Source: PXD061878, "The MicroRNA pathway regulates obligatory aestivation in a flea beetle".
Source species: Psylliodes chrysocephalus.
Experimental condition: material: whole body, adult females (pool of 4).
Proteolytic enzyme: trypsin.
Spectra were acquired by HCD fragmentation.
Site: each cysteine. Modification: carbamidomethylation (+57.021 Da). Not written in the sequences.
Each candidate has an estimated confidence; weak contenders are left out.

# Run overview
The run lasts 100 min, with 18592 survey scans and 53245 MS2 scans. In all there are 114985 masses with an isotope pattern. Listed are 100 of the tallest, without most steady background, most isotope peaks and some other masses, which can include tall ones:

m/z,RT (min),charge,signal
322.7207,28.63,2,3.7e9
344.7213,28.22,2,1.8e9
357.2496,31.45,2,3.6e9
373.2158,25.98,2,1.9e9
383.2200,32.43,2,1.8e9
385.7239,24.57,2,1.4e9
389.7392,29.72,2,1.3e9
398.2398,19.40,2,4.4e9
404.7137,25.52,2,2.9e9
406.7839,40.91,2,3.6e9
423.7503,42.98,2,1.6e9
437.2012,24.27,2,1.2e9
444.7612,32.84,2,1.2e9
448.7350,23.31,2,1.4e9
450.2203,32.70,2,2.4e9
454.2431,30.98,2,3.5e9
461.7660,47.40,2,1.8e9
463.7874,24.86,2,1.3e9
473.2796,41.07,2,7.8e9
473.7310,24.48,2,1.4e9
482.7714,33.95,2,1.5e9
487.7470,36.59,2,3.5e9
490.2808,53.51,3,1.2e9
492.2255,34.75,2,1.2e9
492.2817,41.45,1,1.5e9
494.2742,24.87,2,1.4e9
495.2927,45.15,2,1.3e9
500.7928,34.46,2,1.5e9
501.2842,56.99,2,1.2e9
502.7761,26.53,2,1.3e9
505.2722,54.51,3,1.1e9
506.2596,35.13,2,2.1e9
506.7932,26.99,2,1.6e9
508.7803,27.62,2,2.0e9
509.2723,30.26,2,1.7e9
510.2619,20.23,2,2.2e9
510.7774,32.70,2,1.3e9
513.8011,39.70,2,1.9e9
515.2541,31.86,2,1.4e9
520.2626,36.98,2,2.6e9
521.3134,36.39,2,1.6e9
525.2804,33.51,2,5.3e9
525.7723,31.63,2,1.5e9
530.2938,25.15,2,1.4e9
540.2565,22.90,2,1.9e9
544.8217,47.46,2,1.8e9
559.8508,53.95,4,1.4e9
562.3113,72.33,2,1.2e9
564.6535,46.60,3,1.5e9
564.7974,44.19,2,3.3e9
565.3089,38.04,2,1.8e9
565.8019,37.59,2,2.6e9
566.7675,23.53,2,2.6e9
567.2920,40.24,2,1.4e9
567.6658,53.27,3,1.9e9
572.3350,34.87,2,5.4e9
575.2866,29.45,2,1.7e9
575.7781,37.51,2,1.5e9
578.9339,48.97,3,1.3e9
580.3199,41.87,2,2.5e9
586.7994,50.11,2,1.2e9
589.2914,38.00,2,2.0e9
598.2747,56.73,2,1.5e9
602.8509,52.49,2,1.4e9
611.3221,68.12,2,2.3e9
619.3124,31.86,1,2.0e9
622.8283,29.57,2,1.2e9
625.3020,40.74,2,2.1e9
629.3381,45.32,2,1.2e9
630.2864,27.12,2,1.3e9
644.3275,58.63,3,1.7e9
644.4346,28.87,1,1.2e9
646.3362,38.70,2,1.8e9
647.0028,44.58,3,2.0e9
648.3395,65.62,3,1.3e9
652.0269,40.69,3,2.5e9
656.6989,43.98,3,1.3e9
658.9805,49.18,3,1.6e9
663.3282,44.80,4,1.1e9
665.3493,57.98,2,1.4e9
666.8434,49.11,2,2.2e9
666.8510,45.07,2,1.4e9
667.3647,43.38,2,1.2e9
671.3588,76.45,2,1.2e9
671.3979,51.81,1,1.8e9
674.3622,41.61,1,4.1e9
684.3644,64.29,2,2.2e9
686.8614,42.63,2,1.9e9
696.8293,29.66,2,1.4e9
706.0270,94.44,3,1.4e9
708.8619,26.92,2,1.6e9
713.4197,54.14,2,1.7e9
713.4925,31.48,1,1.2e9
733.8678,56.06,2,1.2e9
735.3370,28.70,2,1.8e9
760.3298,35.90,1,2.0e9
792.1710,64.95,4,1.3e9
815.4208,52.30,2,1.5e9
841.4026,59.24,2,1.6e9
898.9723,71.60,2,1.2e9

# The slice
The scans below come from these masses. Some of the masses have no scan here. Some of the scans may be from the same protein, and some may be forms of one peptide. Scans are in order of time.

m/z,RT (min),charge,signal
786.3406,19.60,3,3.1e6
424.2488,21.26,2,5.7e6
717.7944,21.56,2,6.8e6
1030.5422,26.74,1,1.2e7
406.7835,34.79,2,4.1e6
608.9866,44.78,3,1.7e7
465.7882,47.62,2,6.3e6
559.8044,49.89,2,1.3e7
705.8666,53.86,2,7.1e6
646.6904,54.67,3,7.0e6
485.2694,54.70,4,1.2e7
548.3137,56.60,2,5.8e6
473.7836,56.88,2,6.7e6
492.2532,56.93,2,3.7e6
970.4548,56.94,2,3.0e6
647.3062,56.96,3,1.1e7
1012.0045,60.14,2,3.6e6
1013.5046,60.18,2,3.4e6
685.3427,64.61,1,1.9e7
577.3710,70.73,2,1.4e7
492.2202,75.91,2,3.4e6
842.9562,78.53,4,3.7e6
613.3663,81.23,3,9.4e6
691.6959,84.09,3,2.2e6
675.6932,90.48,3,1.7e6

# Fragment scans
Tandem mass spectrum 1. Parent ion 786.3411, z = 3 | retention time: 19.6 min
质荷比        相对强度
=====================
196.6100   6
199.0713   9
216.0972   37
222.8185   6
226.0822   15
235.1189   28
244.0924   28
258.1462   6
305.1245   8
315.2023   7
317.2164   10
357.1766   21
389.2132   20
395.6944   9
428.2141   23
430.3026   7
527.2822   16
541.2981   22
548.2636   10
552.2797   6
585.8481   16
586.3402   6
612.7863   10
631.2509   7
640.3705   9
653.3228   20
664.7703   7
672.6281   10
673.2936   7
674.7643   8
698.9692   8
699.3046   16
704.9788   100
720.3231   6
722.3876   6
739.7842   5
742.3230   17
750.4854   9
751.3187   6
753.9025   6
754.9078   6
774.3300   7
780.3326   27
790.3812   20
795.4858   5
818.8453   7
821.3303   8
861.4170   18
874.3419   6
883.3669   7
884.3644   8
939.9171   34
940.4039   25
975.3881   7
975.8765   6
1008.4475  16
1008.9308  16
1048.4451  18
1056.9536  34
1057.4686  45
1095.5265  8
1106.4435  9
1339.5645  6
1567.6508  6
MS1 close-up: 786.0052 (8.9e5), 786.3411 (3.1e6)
Likeliest peptide: NEPHLEHCDESFAHTYNQK with an M+1 precursor
Match confidence: confident
Other candidates: none
From: Protein sleepless (PSYICH_LOCUS7702, A0A9P0CND8)
Peak labels:
389.21: y3
552.28: y4
653.32: y5
790.38: y6
395.69: y6++
861.42: y7
1095.53: y9
548.26: y9++
612.79: y10++
818.85: y13++
883.37: y14++
939.92: y15++
1008.45: y16++
672.63: y16+++
1056.95: y17++
704.98: y17+++
244.09: b2
720.32: b6
631.25: b10++
674.76: b11++
258.15: y2-NH3
1048.45: y17-NH3++
226.08: b2-H2O
739.78: b12-NH3++
975.39: b16-H2O++
975.88: b16-NH3++
216.10: a2
780.33: precursor-NH3+++
235.12: internal PH
774.33: internal PHLEHC

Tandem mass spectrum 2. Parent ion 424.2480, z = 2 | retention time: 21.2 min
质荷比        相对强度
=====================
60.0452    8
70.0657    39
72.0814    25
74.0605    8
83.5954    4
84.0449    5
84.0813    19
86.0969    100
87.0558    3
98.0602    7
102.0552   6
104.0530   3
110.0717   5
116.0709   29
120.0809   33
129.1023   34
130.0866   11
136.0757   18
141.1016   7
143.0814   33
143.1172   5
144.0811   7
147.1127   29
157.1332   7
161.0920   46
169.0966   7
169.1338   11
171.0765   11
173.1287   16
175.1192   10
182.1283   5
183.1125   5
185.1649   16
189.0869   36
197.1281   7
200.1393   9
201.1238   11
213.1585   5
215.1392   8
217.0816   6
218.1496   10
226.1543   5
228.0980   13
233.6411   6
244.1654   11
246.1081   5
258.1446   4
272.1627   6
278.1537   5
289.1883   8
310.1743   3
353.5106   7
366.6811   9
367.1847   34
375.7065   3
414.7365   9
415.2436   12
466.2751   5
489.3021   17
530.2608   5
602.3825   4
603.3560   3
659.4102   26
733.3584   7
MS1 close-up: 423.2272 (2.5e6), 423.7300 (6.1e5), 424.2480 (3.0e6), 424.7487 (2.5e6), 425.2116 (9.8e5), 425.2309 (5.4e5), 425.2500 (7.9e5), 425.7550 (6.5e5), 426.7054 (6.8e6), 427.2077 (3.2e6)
Likeliest peptide: STGLSLAAK
Match confidence: confident
Other candidates: none
From: Protein kinase domain-containing protein (PSYICH_LOCUS1659, A0A9P0G3C9)
Peak labels:
147.11: y1
218.15: y2
289.19: y3
489.30: y5
602.38: y6
659.41: y7
189.09: b2
246.11: b3
129.10: y1-H2O
130.09: y1-NH3
200.14: y2-H2O
201.12: y2-NH3
272.16: y3-NH3
171.08: b2-H2O
228.10: b3-H2O
60.05: a1
161.09: a2
415.24: precursor-H2O++
143.08: internal AA
258.14: internal GLS
74.06: imm T
84.08: imm K-NH3
86.10: imm L/I

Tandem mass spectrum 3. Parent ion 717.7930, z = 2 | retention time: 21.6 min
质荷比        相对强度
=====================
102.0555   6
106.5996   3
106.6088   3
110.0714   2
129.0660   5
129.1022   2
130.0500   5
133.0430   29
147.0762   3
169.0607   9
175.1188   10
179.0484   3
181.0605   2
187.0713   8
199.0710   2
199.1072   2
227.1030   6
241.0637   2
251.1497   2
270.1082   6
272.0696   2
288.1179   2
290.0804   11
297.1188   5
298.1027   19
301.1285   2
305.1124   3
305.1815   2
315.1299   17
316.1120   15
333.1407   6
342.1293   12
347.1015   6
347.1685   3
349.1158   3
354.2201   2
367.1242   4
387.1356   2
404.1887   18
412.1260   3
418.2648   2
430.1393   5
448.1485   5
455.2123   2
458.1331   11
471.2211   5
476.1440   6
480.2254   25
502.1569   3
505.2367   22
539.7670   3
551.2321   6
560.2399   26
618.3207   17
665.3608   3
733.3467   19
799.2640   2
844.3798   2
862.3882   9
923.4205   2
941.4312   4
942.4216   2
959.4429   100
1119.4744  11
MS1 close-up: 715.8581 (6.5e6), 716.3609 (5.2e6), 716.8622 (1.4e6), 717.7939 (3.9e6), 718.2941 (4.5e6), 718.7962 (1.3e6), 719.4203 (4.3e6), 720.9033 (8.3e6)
Likeliest peptide: EGECPEDLTGGDR
Match confidence: confident
Other candidates: none
From: Protein sleepless (PSYICH_LOCUS7702, A0A9P0CND8)
Peak labels:
175.12: y1
347.17: y3
404.19: y4
505.24: y5
618.32: y6
733.35: y7
862.39: y8
959.44: y9
480.23: y9++
1119.47: y10
560.24: y10++
187.07: b2
316.11: b3
476.14: b4
844.38: y8-H2O
941.43: y9-H2O
942.42: y9-NH3
471.22: y9-H2O++
551.23: y10-H2O++
169.06: b2-H2O
298.10: b3-H2O
458.13: b4-H2O
102.06: a1
288.12: a3
448.15: a4
199.11: internal PE-CO
227.10: internal PE
272.07: internal EC-H2O
290.08: internal EC
342.13: internal PED
347.10: internal GEC
387.14: internal ECP
455.21: internal PEDL
502.16: internal CPED
133.04: imm C(cam)

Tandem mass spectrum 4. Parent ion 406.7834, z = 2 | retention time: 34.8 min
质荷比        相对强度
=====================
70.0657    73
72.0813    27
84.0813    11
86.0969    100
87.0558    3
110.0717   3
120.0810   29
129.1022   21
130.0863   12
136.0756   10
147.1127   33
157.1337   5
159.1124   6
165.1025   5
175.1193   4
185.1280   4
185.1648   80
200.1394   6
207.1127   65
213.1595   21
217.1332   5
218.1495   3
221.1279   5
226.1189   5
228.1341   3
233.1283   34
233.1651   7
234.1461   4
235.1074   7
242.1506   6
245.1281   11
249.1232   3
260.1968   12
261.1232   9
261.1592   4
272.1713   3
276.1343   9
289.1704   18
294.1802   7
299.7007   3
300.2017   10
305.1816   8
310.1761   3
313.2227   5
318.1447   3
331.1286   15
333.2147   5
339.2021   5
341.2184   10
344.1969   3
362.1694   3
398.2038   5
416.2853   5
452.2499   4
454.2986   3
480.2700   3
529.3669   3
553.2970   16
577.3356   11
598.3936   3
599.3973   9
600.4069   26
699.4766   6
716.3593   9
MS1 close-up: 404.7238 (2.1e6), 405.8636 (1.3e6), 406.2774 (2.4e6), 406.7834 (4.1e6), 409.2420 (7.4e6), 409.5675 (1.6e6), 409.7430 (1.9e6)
Likeliest peptide: IVAIGVIK
Match confidence: confident
Other candidates: none
From: Exportin-2 (PSYICH_LOCUS1093, A0A9P0CFQ9)
Peak labels:
147.11: y1
260.20: y2
416.29: y4
529.37: y5
600.41: y6
699.48: y7
213.16: b2
454.30: b5
129.10: y1-H2O
130.09: y1-NH3
185.16: a2
242.15: internal AIG
341.22: internal VAIG
72.08: imm V
84.08: imm K-NH3
86.10: imm L/I

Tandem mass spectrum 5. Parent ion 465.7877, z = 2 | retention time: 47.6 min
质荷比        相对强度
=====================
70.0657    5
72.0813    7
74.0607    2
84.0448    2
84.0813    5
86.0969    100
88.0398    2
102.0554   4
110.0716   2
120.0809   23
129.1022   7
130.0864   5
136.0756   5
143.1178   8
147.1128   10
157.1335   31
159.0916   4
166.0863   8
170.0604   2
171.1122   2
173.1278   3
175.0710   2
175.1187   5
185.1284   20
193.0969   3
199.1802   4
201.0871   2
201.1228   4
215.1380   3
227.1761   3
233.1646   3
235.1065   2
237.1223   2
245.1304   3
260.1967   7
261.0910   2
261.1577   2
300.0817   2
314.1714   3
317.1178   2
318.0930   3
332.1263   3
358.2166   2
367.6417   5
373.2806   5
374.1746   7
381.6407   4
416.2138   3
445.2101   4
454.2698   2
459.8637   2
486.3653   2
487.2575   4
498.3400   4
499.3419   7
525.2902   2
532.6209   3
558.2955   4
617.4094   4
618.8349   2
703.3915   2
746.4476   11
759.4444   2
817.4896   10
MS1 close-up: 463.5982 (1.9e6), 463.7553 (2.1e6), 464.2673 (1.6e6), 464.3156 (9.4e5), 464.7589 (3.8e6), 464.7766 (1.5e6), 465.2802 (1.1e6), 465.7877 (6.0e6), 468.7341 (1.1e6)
Likeliest peptide: LAEMLLIK
Match confidence: confident
Other candidates: none
From: AAA+ ATPase domain-containing protein (PSYICH_LOCUS11890, A0A9P0GJ20)
Peak labels:
147.11: y1
260.20: y2
373.28: y3
486.37: y4
617.41: y5
746.45: y6
817.49: y7
185.13: b2
314.17: b3
445.21: b4
558.30: b5
129.10: y1-H2O
130.09: y1-NH3
157.13: a2
199.18: internal LL-CO
201.09: internal AE
227.18: internal LL
245.13: internal ML
261.09: internal EM
332.13: internal AEM
358.22: internal MLL
374.17: internal EML
487.26: internal EMLL
84.04: imm E-H2O
84.08: imm K-NH3
86.10: imm L/I
102.06: imm E

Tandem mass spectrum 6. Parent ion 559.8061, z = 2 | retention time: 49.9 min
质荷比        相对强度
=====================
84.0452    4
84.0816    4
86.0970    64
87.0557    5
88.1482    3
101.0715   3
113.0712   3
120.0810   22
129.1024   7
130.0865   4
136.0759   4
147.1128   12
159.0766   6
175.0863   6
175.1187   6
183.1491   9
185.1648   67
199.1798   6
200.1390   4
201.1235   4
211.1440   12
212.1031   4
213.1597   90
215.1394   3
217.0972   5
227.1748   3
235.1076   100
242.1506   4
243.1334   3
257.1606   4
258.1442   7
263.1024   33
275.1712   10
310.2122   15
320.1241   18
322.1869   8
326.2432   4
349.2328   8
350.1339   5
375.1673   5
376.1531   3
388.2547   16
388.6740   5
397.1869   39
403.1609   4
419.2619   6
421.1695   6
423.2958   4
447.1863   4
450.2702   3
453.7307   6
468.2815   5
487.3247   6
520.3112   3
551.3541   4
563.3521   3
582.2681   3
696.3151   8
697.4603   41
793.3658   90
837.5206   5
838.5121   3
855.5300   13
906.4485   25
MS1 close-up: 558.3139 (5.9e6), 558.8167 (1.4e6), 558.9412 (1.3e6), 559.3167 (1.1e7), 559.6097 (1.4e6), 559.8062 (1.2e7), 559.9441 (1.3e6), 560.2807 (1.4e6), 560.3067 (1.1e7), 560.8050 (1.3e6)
Likeliest peptide: VIIPNMEFR
Match confidence: confident
Other candidates: none
From: Exportin-2 (PSYICH_LOCUS1093, A0A9P0CFQ9)
Peak labels:
175.12: y1
322.19: y2
582.27: y4
696.32: y5
793.37: y6
397.19: y6++
906.45: y7
453.73: y7++
213.16: b2
326.24: b3
423.30: b4
388.67: y6-NH3++
520.31: b5-NH3
185.16: a2
183.15: internal IP-CO
199.18: internal II-CO
211.14: internal IP
212.10: internal PN
227.17: internal II
84.05: imm E-H2O
86.10: imm L/I
87.06: imm N
120.08: imm F

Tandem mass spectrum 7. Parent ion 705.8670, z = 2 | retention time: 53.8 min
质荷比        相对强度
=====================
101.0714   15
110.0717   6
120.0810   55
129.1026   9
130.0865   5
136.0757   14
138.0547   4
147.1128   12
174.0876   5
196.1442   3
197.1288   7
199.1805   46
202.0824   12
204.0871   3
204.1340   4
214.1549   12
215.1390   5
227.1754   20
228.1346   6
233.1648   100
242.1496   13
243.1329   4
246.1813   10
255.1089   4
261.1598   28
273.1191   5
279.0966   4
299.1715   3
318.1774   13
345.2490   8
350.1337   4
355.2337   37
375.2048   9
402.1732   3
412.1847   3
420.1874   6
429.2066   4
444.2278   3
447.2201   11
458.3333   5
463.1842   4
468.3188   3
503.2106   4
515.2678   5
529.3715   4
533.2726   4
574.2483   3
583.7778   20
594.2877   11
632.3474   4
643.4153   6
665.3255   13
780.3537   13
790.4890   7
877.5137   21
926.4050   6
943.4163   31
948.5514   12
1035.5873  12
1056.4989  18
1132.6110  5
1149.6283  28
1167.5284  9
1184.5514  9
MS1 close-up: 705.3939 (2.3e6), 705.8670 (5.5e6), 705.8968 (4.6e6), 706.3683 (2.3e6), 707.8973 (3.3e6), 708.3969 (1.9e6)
Likeliest peptide: LIQIYDAFENGK
Match confidence: confident
Other candidates: none
From: Protein kinase domain-containing protein (PSYICH_LOCUS1659, A0A9P0G3C9)
Peak labels:
147.11: y1
204.13: y2
318.18: y3
447.22: y4
594.29: y5
665.33: y6
780.35: y7
943.42: y8
1056.50: y9
1184.55: y10
227.18: b2
355.23: b3
468.32: b4
129.10: y1-H2O
130.09: y1-NH3
429.21: y4-H2O
1167.53: y10-NH3
583.78: y10-H2O++
199.18: a2
214.15: internal IQ-CO
242.15: internal IQ
279.10: internal YD
350.13: internal YDA
463.18: internal DAFE
101.07: imm Q
120.08: imm F
136.08: imm Y

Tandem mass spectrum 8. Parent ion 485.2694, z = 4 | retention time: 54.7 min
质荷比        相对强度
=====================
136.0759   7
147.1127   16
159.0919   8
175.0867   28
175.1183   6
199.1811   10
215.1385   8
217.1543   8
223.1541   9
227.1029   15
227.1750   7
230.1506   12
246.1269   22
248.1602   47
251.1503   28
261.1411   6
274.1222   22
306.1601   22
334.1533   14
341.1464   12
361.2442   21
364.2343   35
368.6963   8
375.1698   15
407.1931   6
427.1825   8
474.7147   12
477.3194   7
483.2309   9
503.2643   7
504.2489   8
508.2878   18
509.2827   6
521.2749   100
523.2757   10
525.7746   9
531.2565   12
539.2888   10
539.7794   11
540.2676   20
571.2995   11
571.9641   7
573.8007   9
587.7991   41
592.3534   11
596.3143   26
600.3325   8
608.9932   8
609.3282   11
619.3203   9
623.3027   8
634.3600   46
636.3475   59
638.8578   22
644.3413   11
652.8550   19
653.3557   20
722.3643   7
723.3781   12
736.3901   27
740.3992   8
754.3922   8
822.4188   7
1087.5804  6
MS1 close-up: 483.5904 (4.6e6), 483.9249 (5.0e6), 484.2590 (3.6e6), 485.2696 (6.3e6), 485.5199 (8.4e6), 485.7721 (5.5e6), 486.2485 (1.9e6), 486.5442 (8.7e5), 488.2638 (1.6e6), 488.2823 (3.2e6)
Likeliest peptide: ILHLDMKPENILCLTK
Match confidence: confident
Other candidates: none
From: Protein kinase domain-containing protein (PSYICH_LOCUS1659, A0A9P0G3C9)
Peak labels:
147.11: y1
248.16: y2
361.24: y3
521.27: y4
261.14: y4++
634.36: y5
1087.58: y9
571.30: y14+++
608.99: y15+++
227.18: b2
364.23: b3
477.32: b4
723.38: b6
539.29: b9++
596.31: b10++
652.86: b11++
230.15: y2-H2O
503.26: y4-H2O
504.25: y4-NH3
722.36: y12-H2O++
587.80: b10-NH3++
644.34: b11-NH3++
199.18: a2
215.14: internal LT
223.15: internal LH-CO
227.10: internal PE
246.13: internal LC-CO
251.15: internal LH
274.12: internal LC
341.15: internal PEN
375.17: internal DMK
609.33: y15+++ isotope
653.36: b11++ isotope

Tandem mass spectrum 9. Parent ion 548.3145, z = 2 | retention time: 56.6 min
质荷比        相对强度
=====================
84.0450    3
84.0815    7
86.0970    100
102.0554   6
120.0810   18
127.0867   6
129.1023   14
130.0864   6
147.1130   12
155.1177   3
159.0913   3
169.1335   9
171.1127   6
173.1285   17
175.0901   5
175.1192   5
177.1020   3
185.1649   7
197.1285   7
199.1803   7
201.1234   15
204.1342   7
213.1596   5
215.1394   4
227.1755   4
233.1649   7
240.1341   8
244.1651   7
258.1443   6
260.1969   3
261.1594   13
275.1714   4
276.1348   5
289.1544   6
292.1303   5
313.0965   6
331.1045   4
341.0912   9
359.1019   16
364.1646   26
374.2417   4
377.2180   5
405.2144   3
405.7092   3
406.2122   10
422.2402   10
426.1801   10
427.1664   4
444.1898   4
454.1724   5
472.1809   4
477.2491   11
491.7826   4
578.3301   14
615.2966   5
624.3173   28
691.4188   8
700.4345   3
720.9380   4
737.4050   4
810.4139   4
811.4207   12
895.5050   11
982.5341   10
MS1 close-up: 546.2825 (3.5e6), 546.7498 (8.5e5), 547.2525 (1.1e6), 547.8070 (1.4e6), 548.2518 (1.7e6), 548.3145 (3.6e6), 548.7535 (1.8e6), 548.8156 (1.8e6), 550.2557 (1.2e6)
Likeliest peptide: LSGFLGVFQK
Match confidence: confident
Other candidates: none
From: Exportin-2 (PSYICH_LOCUS1093, A0A9P0CFQ9)
Peak labels:
147.11: y1
275.17: y2
422.24: y3
578.33: y5
691.42: y6
895.51: y8
982.53: y9
201.12: b2
258.14: b3
405.21: b4
129.10: y1-H2O
130.09: y1-NH3
240.13: b3-H2O
173.13: a2
377.22: a4
171.11: internal LG
233.16: internal FL-CO
261.16: internal FL
276.13: internal FQ
292.13: internal SGF
84.05: imm Q-NH3
84.08: imm K-NH3
86.10: imm L/I
120.08: imm F

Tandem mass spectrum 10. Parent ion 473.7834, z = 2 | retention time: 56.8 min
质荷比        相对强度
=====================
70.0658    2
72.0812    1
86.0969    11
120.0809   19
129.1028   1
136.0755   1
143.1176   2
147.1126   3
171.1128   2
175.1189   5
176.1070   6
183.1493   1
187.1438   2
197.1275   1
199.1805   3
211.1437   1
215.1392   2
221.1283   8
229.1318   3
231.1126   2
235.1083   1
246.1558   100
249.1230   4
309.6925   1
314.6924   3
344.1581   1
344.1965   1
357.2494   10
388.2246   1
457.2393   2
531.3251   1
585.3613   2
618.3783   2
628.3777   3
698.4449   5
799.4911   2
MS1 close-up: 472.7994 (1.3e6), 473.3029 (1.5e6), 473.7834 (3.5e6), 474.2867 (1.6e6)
Likeliest peptide: FTLIDPLK
Match confidence: confident
Other candidates: none
From: AAA+ ATPase domain-containing protein (PSYICH_LOCUS11890, A0A9P0GJ20)
Peak labels:
147.11: y1
357.25: y3
585.36: y5
698.44: y6
799.49: y7
249.12: b2
129.10: y1-H2O
231.11: b2-H2O
344.20: b3-H2O
221.13: a2
70.07: imm P
86.10: imm L/I
120.08: imm F

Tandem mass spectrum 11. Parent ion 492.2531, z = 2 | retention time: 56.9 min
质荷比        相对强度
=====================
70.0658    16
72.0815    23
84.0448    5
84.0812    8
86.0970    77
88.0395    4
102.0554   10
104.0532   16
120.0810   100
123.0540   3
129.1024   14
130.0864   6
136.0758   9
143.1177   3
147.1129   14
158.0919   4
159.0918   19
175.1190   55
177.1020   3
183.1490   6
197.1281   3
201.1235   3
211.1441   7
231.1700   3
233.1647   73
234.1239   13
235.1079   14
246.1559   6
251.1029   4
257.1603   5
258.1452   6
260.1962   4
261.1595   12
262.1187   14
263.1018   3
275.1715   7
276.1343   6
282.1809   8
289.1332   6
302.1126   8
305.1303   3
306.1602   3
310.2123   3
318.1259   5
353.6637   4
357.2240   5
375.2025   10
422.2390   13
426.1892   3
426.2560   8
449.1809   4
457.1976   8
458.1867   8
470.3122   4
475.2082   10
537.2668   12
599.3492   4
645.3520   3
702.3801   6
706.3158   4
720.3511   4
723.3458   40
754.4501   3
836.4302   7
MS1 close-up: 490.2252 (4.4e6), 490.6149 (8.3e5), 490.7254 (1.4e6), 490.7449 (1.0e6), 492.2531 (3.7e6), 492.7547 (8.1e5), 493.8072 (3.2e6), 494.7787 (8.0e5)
Likeliest peptide: FLWDFQK
Match confidence: confident
Other candidates: none
From: Uncharacterized protein (PSYICH_LOCUS9577, A0A9P0GGY5)
Peak labels:
147.11: y1
275.17: y2
422.24: y3
537.27: y4
723.35: y5
836.43: y6
261.16: b2
129.10: y1-H2O
130.09: y1-NH3
257.16: y2-H2O
258.15: y2-NH3
706.32: y5-NH3
353.66: y5-NH3++
233.16: a2
235.11: internal DF-CO
263.10: internal DF
276.13: internal FQ
302.11: internal WD
449.18: internal WDF
84.04: imm Q-NH3
84.08: imm K-NH3
86.10: imm L/I
88.04: imm D
120.08: imm F
159.09: imm W

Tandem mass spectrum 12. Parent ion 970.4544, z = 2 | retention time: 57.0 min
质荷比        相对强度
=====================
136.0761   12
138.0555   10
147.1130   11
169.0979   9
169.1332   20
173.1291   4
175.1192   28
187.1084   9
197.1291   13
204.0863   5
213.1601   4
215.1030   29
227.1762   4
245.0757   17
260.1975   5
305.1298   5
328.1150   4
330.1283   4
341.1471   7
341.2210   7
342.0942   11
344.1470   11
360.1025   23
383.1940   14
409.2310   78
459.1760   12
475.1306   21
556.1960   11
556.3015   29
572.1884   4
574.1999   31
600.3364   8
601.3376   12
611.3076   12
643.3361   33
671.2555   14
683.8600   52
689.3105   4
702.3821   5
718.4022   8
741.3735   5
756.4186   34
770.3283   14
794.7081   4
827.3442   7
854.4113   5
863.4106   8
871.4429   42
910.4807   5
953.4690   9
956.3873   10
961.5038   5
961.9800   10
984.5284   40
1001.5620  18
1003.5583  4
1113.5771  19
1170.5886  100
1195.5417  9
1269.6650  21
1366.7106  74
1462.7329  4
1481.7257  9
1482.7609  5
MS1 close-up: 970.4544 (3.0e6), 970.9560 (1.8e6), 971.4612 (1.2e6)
Likeliest peptide: VDEDDPVGEIDLSFPHR
Match confidence: confident
Other candidates: none
From: Protein kinase domain-containing protein (PSYICH_LOCUS1659, A0A9P0G3C9)
Peak labels:
175.12: y1
409.23: y3
556.30: y4
643.34: y5
756.42: y6
871.44: y7
984.53: y8
1113.58: y9
1170.59: y10
1269.67: y11
1366.71: y12
683.86: y12++
1481.73: y13
741.37: y13++
863.41: y15++
215.10: b2
344.15: b3
459.18: b4
574.20: b5
671.26: b6
770.33: b7
827.34: b8
956.39: b9
854.41: y7-NH3
556.20: b5-H2O
187.11: a2
169.13: internal PV-CO
197.13: internal PV
245.08: internal DE
328.12: internal DDP
342.09: internal DED-H2O
360.10: internal DED
383.19: internal PVGE
475.13: internal DEDD
611.31: internal PVGEID

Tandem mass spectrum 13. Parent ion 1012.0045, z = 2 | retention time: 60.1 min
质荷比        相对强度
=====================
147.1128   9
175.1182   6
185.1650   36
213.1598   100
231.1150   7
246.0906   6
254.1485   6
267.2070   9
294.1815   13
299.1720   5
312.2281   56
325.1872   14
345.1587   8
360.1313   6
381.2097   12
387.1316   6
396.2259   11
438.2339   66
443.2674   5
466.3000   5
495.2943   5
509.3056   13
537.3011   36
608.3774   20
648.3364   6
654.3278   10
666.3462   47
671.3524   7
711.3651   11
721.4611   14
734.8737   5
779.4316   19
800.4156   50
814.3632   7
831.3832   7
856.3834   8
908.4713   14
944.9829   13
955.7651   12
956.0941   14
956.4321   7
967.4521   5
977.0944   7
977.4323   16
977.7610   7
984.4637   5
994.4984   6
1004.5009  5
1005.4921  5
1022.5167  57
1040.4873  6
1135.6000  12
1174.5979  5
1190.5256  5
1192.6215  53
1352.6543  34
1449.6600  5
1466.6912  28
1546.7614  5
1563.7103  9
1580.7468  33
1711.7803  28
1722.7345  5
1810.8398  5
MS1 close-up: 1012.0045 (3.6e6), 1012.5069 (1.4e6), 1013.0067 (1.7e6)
Likeliest peptide: VLVMNNCGINEIEVGSFK
Match confidence: confident
Other candidates: none
From: Uncharacterized protein (PSYICH_LOCUS5736, A0A9P0CUV6)
Peak labels:
147.11: y1
294.18: y2
381.21: y3
438.23: y4
537.30: y5
666.35: y6
779.43: y7
908.47: y8
1022.52: y9
1135.60: y10
1192.62: y11
1352.65: y12
1466.69: y13
1580.75: y14
1711.78: y15
856.38: y15++
1810.84: y16
213.16: b2
312.23: b3
443.27: b4
671.35: b6
831.38: b7
648.34: y6-H2O
1004.50: y9-H2O
1005.49: y9-NH3
1174.60: y11-H2O
1449.66: y13-NH3
1563.71: y14-NH3
654.33: b6-NH3
814.36: b7-NH3
984.46: b9-NH3
185.17: a2
231.12: internal VM
246.09: internal MN
345.16: internal VMN
360.13: internal MNN

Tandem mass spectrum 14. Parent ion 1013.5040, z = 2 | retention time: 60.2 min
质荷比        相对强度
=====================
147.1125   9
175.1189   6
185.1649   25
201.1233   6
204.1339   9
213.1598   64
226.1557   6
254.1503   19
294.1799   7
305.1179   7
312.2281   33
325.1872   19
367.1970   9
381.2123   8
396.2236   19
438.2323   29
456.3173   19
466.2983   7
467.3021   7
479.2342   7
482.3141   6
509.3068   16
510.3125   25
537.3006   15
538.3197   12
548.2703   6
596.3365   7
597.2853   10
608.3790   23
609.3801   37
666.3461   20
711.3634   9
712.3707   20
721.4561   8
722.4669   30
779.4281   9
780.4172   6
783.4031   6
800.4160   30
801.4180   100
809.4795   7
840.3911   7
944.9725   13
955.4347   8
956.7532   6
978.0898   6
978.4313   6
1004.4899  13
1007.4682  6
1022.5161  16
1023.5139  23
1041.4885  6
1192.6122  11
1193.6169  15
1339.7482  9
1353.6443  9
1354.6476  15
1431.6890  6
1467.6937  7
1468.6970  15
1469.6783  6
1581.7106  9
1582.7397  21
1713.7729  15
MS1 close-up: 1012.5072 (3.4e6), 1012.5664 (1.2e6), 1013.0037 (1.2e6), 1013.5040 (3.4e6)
Likeliest peptide: VLVMNNCGIN[+0.9840]EIEVGSFK with an M+2 precursor
Match confidence: possible
Other candidates: VLVMNN[+0.9840]CGINEIEVGSFK with an M+2 precursor - unlikely; VLVMN[+0.9840]NCGINEIEVGSFK with an M+2 precursor - unlikely
From: Uncharacterized protein (PSYICH_LOCUS5736, A0A9P0CUV6)
Peak labels for the leading candidate:
147.11: y1
294.18: y2
381.21: y3
438.23: y4
537.30: y5
666.35: y6
779.43: y7
1023.51: y9
1193.62: y11
1353.64: y12
1467.69: y13
1581.71: y14
213.16: b2
312.23: b3
1469.68: b13-H2O
1713.77: b16-NH3
185.16: a2
1354.65: y12 isotope
1468.70: y13 isotope

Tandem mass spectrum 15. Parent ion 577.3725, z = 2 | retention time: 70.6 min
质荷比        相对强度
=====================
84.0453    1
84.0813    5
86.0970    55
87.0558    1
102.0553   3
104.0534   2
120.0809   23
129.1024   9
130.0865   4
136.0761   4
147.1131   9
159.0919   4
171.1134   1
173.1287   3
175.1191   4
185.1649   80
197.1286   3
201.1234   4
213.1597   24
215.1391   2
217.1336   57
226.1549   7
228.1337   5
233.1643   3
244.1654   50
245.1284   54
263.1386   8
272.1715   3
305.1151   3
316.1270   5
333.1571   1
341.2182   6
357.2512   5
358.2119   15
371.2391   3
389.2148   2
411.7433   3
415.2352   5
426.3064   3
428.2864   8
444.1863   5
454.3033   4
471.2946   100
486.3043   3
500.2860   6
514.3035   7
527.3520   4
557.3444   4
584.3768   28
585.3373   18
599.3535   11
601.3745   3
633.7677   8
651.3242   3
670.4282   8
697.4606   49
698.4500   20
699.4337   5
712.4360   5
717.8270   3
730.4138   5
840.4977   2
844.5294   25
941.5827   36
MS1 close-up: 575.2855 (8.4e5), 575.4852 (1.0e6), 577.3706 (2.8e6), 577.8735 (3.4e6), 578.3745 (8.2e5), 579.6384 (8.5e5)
Likeliest peptide: VIPFLGVALPK
Match confidence: confident
Other candidates: none
From: Exportin-2 (PSYICH_LOCUS1093, A0A9P0CFQ9)
Peak labels:
147.11: y1
244.17: y2
357.25: y3
428.29: y4
527.35: y5
584.38: y6
697.46: y7
844.53: y8
941.58: y9
471.29: y9++
213.16: b2
129.10: y1-H2O
130.09: y1-NH3
226.15: y2-H2O
185.16: a2
171.11: internal LG
217.13: internal PF-CO
228.13: internal GVA
245.13: internal PF
341.22: internal LGVA
358.21: internal IPF
415.24: internal PFLG
514.30: internal PFLGV
585.34: internal PFLGVA
84.08: imm K-NH3
86.10: imm L/I
120.08: imm F

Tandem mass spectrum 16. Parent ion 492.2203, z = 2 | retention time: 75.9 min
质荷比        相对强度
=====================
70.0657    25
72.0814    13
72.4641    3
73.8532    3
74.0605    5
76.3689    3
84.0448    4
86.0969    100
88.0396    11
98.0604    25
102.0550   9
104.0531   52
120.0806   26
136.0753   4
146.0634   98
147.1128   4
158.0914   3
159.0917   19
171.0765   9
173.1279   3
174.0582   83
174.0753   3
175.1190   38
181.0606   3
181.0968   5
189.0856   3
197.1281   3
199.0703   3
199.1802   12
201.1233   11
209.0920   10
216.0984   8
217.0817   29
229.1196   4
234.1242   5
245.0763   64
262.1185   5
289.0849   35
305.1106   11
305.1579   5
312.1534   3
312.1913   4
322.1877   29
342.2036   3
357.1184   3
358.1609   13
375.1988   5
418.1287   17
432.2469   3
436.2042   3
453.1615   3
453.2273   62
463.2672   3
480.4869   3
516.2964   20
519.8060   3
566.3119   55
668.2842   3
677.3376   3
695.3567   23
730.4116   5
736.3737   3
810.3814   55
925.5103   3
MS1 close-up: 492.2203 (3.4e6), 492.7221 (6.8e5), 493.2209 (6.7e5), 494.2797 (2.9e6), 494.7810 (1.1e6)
Likeliest peptide: [+42.0106]-MDELMFR
Match confidence: confident
Other candidates: none
From: Enoyl reductase (ER) domain-containing protein (PSYICH_LOCUS11760, A0A9P0D4U2)
Peak labels:
175.12: y1
322.19: y2
453.23: y3
566.31: y4
695.36: y5
810.38: y6
174.06: b1
289.08: b2
418.13: b3
158.09: y1-NH3
305.16: y2-NH3
436.20: y3-NH3
677.34: y5-H2O
146.06: a1
217.08: internal DE-CO
245.08: internal DE
358.16: internal DEL
84.04: imm E-H2O
86.10: imm L/I
88.04: imm D
102.06: imm E
104.05: imm M
120.08: imm F

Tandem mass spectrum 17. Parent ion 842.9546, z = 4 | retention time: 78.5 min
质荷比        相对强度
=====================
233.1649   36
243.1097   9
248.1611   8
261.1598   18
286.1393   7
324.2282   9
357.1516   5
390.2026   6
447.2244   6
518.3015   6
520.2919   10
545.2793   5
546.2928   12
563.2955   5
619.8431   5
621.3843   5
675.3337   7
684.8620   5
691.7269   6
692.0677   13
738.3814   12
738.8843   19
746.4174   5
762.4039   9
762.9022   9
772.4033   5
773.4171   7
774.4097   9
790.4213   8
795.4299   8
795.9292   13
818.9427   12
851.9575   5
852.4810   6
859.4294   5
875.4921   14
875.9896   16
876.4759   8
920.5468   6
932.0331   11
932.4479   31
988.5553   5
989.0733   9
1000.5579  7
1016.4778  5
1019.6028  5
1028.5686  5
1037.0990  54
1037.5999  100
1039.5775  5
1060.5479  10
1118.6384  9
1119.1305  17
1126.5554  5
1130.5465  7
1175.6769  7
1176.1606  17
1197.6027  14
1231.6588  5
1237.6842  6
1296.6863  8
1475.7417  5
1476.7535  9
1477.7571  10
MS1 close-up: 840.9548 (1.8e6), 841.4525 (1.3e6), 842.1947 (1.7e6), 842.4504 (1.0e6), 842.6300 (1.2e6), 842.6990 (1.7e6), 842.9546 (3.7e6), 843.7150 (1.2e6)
Likeliest peptide: FLEGVEVNQNYPLLLLNLVHKPEADMTIR with an M+3 precursor
Match confidence: probable
Other candidates: FLEGVEVNQN[+0.9840]YPLLLLNLVHKPEADMTIR with an M+2 precursor - unlikely
Deamidation and a 13C precursor both add about 1 Da.
From: Exportin-2 (PSYICH_LOCUS1093, A0A9P0CFQ9)
Peak labels for the leading candidate:
520.29: y4
932.45: y8
1060.55: y9
1197.60: y10
1296.69: y11
762.40: y13++
818.94: y14++
875.49: y15++
932.03: y16++
1037.10: y18++
691.73: y18+++
1118.64: y19++
261.16: b2
390.20: b3
447.22: b4
546.29: b5
675.33: b6
774.41: b7
1130.55: b10
233.16: a2
518.30: a5
243.11: internal NQ
286.14: internal EGV
324.23: internal PLL
357.15: internal NQN
692.07: y18+++ isotope
762.90: y13++ isotope
875.99: y15++ isotope
1037.60: y18++ isotope
1119.13: y19++ isotope

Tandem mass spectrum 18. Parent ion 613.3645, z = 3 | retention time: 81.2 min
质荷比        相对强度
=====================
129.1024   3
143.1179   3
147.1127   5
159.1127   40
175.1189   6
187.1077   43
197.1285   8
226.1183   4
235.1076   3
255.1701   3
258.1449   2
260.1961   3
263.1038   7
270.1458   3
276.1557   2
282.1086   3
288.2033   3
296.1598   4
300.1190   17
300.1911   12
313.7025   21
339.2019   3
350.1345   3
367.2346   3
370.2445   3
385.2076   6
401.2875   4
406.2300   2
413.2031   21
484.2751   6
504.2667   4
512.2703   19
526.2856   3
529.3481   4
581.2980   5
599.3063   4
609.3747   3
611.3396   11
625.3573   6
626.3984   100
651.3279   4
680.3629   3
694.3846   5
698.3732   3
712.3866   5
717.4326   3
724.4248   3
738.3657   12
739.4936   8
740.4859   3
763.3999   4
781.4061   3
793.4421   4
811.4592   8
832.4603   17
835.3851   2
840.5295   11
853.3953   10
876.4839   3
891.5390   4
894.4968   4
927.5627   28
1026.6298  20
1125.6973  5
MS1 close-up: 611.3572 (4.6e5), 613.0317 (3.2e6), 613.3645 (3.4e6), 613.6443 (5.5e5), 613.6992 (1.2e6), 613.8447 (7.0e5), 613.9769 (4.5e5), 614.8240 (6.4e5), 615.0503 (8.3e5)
Likeliest peptide: SVLPSDLVVSTLPQLIR with an M+1 precursor
Match confidence: confident
Other candidates: none
From: Exportin-2 (PSYICH_LOCUS1093, A0A9P0CFQ9)
Peak labels:
175.12: y1
288.20: y2
401.29: y3
529.35: y4
626.40: y5
313.70: y5++
370.24: y6++
840.53: y7
927.56: y8
1026.63: y9
1125.70: y10
187.11: b2
300.19: b3
484.28: b5
599.31: b6
712.39: b7
811.46: b8
609.37: y5-NH3
581.30: b6-H2O
793.44: b8-H2O
159.11: a2
226.12: internal PQ
282.11: internal PSD-H2O
300.12: internal PSD
339.20: internal LPQ
413.20: internal LPSD
512.27: internal PSDLV
611.34: internal PSDLVV

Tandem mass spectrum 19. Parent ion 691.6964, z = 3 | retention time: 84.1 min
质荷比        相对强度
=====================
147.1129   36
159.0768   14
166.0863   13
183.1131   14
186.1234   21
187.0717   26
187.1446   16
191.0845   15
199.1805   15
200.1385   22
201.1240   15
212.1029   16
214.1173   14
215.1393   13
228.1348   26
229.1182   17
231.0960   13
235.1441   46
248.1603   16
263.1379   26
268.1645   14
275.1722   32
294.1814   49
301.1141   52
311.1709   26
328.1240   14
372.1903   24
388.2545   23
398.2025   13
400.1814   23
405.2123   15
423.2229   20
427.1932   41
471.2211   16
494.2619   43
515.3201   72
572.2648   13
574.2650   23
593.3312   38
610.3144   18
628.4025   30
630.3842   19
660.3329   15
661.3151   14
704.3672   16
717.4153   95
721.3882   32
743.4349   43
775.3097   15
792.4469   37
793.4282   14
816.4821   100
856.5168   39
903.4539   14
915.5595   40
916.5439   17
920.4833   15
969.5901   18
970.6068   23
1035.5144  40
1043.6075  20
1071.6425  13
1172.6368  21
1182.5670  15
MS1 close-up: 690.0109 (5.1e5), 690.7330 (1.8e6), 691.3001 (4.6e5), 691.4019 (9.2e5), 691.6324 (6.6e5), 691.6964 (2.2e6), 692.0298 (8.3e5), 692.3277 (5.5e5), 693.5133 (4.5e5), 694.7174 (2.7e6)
Likeliest peptide: GENVATTEVEQVVSEIIGAK
Match confidence: confident
Other candidates: none
From: Very long-chain fatty acid transport protein (PSYICH_LOCUS1452, A0A9P0G527)
Peak labels:
147.11: y1
275.17: y3
388.25: y4
630.38: y6
717.42: y7
816.48: y8
915.56: y9
1043.61: y10
1172.64: y11
187.07: b2
301.11: b3
400.18: b4
471.22: b5
572.26: b6
200.14: y2-H2O
201.12: y2-NH3
793.43: y15-NH3++
159.08: a2
372.19: a4

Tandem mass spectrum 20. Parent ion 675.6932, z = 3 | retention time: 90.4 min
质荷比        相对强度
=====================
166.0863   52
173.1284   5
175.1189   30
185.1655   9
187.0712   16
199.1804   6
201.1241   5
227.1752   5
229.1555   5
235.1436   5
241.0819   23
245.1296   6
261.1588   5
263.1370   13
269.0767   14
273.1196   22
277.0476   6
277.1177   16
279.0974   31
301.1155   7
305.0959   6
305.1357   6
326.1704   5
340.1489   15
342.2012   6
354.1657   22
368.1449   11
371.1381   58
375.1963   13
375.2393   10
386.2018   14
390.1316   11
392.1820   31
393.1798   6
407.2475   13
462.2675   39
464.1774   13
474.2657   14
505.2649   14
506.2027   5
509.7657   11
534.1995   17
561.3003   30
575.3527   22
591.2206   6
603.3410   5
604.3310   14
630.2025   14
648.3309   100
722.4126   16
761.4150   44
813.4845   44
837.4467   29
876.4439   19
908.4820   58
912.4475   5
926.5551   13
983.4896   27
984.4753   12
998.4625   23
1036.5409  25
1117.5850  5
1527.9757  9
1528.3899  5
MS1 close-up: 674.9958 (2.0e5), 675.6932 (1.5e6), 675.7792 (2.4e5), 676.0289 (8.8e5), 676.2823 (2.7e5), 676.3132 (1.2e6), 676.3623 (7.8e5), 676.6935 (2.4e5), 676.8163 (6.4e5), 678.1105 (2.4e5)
Likeliest peptide: YDLLVSNALQFLSSVAER
Match confidence: confident
Other candidates: none
From: Exportin-2 (PSYICH_LOCUS1093, A0A9P0CFQ9)
Peak labels:
175.12: y1
375.20: y3
474.27: y4
561.30: y5
648.33: y6
761.42: y7
908.48: y8
1036.54: y9
279.10: b2
392.18: b3
505.26: b4
604.33: b5
876.44: b8
1117.59: b10
509.77: y9-H2O++
273.12: internal SNA
342.20: internal DLL
386.20: internal SNAL

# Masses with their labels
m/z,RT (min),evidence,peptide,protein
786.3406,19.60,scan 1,NEPHLEHCDESFAHTYNQK with an M+1 precursor,Protein sleepless (A0A9P0CND8)
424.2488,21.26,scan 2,STGLSLAAK,Protein kinase domain-containing protein (A0A9P0G3C9)
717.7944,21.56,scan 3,EGECPEDLTGGDR,Protein sleepless (A0A9P0CND8)
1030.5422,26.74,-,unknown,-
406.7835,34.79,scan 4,IVAIGVIK,Exportin-2 (A0A9P0CFQ9)
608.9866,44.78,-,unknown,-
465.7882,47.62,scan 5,LAEMLLIK,AAA+ ATPase domain-containing protein (A0A9P0GJ20)
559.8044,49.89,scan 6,VIIPNMEFR,Exportin-2 (A0A9P0CFQ9)
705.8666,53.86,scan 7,LIQIYDAFENGK,Protein kinase domain-containing protein (A0A9P0G3C9)
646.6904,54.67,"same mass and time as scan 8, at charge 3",ILHLDMKPENILCLTK,Protein kinase domain-containing protein (A0A9P0G3C9)
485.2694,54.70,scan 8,ILHLDMKPENILCLTK,Protein kinase domain-containing protein (A0A9P0G3C9)
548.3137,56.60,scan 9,LSGFLGVFQK,Exportin-2 (A0A9P0CFQ9)
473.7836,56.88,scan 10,FTLIDPLK,AAA+ ATPase domain-containing protein (A0A9P0GJ20)
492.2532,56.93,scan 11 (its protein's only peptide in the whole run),FLWDFQK,Uncharacterized protein (A0A9P0GGY5) (rests on one peptide)
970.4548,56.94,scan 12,VDEDDPVGEIDLSFPHR,Protein kinase domain-containing protein (A0A9P0G3C9)
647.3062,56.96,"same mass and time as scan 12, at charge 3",VDEDDPVGEIDLSFPHR,Protein kinase domain-containing protein (A0A9P0G3C9)
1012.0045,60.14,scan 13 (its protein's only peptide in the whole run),VLVMNNCGINEIEVGSFK,Uncharacterized protein (A0A9P0CUV6) (rests on one peptide)
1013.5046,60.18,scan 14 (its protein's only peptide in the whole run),VLVMNNCGIN[+0.9840]EIEVGSFK with an M+2 precursor (uncertain),Uncharacterized protein (A0A9P0CUV6) (rests on one peptide)
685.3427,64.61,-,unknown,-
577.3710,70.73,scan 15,VIPFLGVALPK,Exportin-2 (A0A9P0CFQ9)
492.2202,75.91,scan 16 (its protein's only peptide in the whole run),[+42.0106]-MDELMFR,Enoyl reductase (ER) domain-containing protein (A0A9P0D4U2) (rests on one peptide)
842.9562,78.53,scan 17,FLEGVEVNQNYPLLLLNLVHKPEADMTIR with an M+3 precursor,Exportin-2 (A0A9P0CFQ9)
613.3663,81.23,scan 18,SVLPSDLVVSTLPQLIR with an M+1 precursor,Exportin-2 (A0A9P0CFQ9)
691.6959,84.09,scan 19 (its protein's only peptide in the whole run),GENVATTEVEQVVSEIIGAK,Very long-chain fatty acid transport protein (A0A9P0G527) (rests on one peptide)
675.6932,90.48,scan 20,YDLLVSNALQFLSSVAER,Exportin-2 (A0A9P0CFQ9)

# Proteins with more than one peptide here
- Scans 1 and 3: 2 peptides of Protein sleepless (PSYICH_LOCUS7702, A0A9P0CND8). These scans cover residues 69-87 and 119-131 of its 171 residues.
- Scans 2, 7, 8 and 12: 4 peptides of Protein kinase domain-containing protein (PSYICH_LOCUS1659, A0A9P0G3C9). These scans cover residues 4-20, 55-63, 91-102 and 151-166 of its 596 residues.
- Scans 4, 6, 9, 15, 17, 18 and 20: 7 peptides of Exportin-2 (PSYICH_LOCUS1093, A0A9P0CFQ9). These scans cover residues 32-60, 311-328, 348-356, 494-510, 587-597, 726-735 and 840-847 of its 968 residues.
- Scans 5 and 10: 2 peptides of AAA+ ATPase domain-containing protein (PSYICH_LOCUS11890, A0A9P0GJ20). These scans cover residues 267-274 and 701-708 of its 761 residues.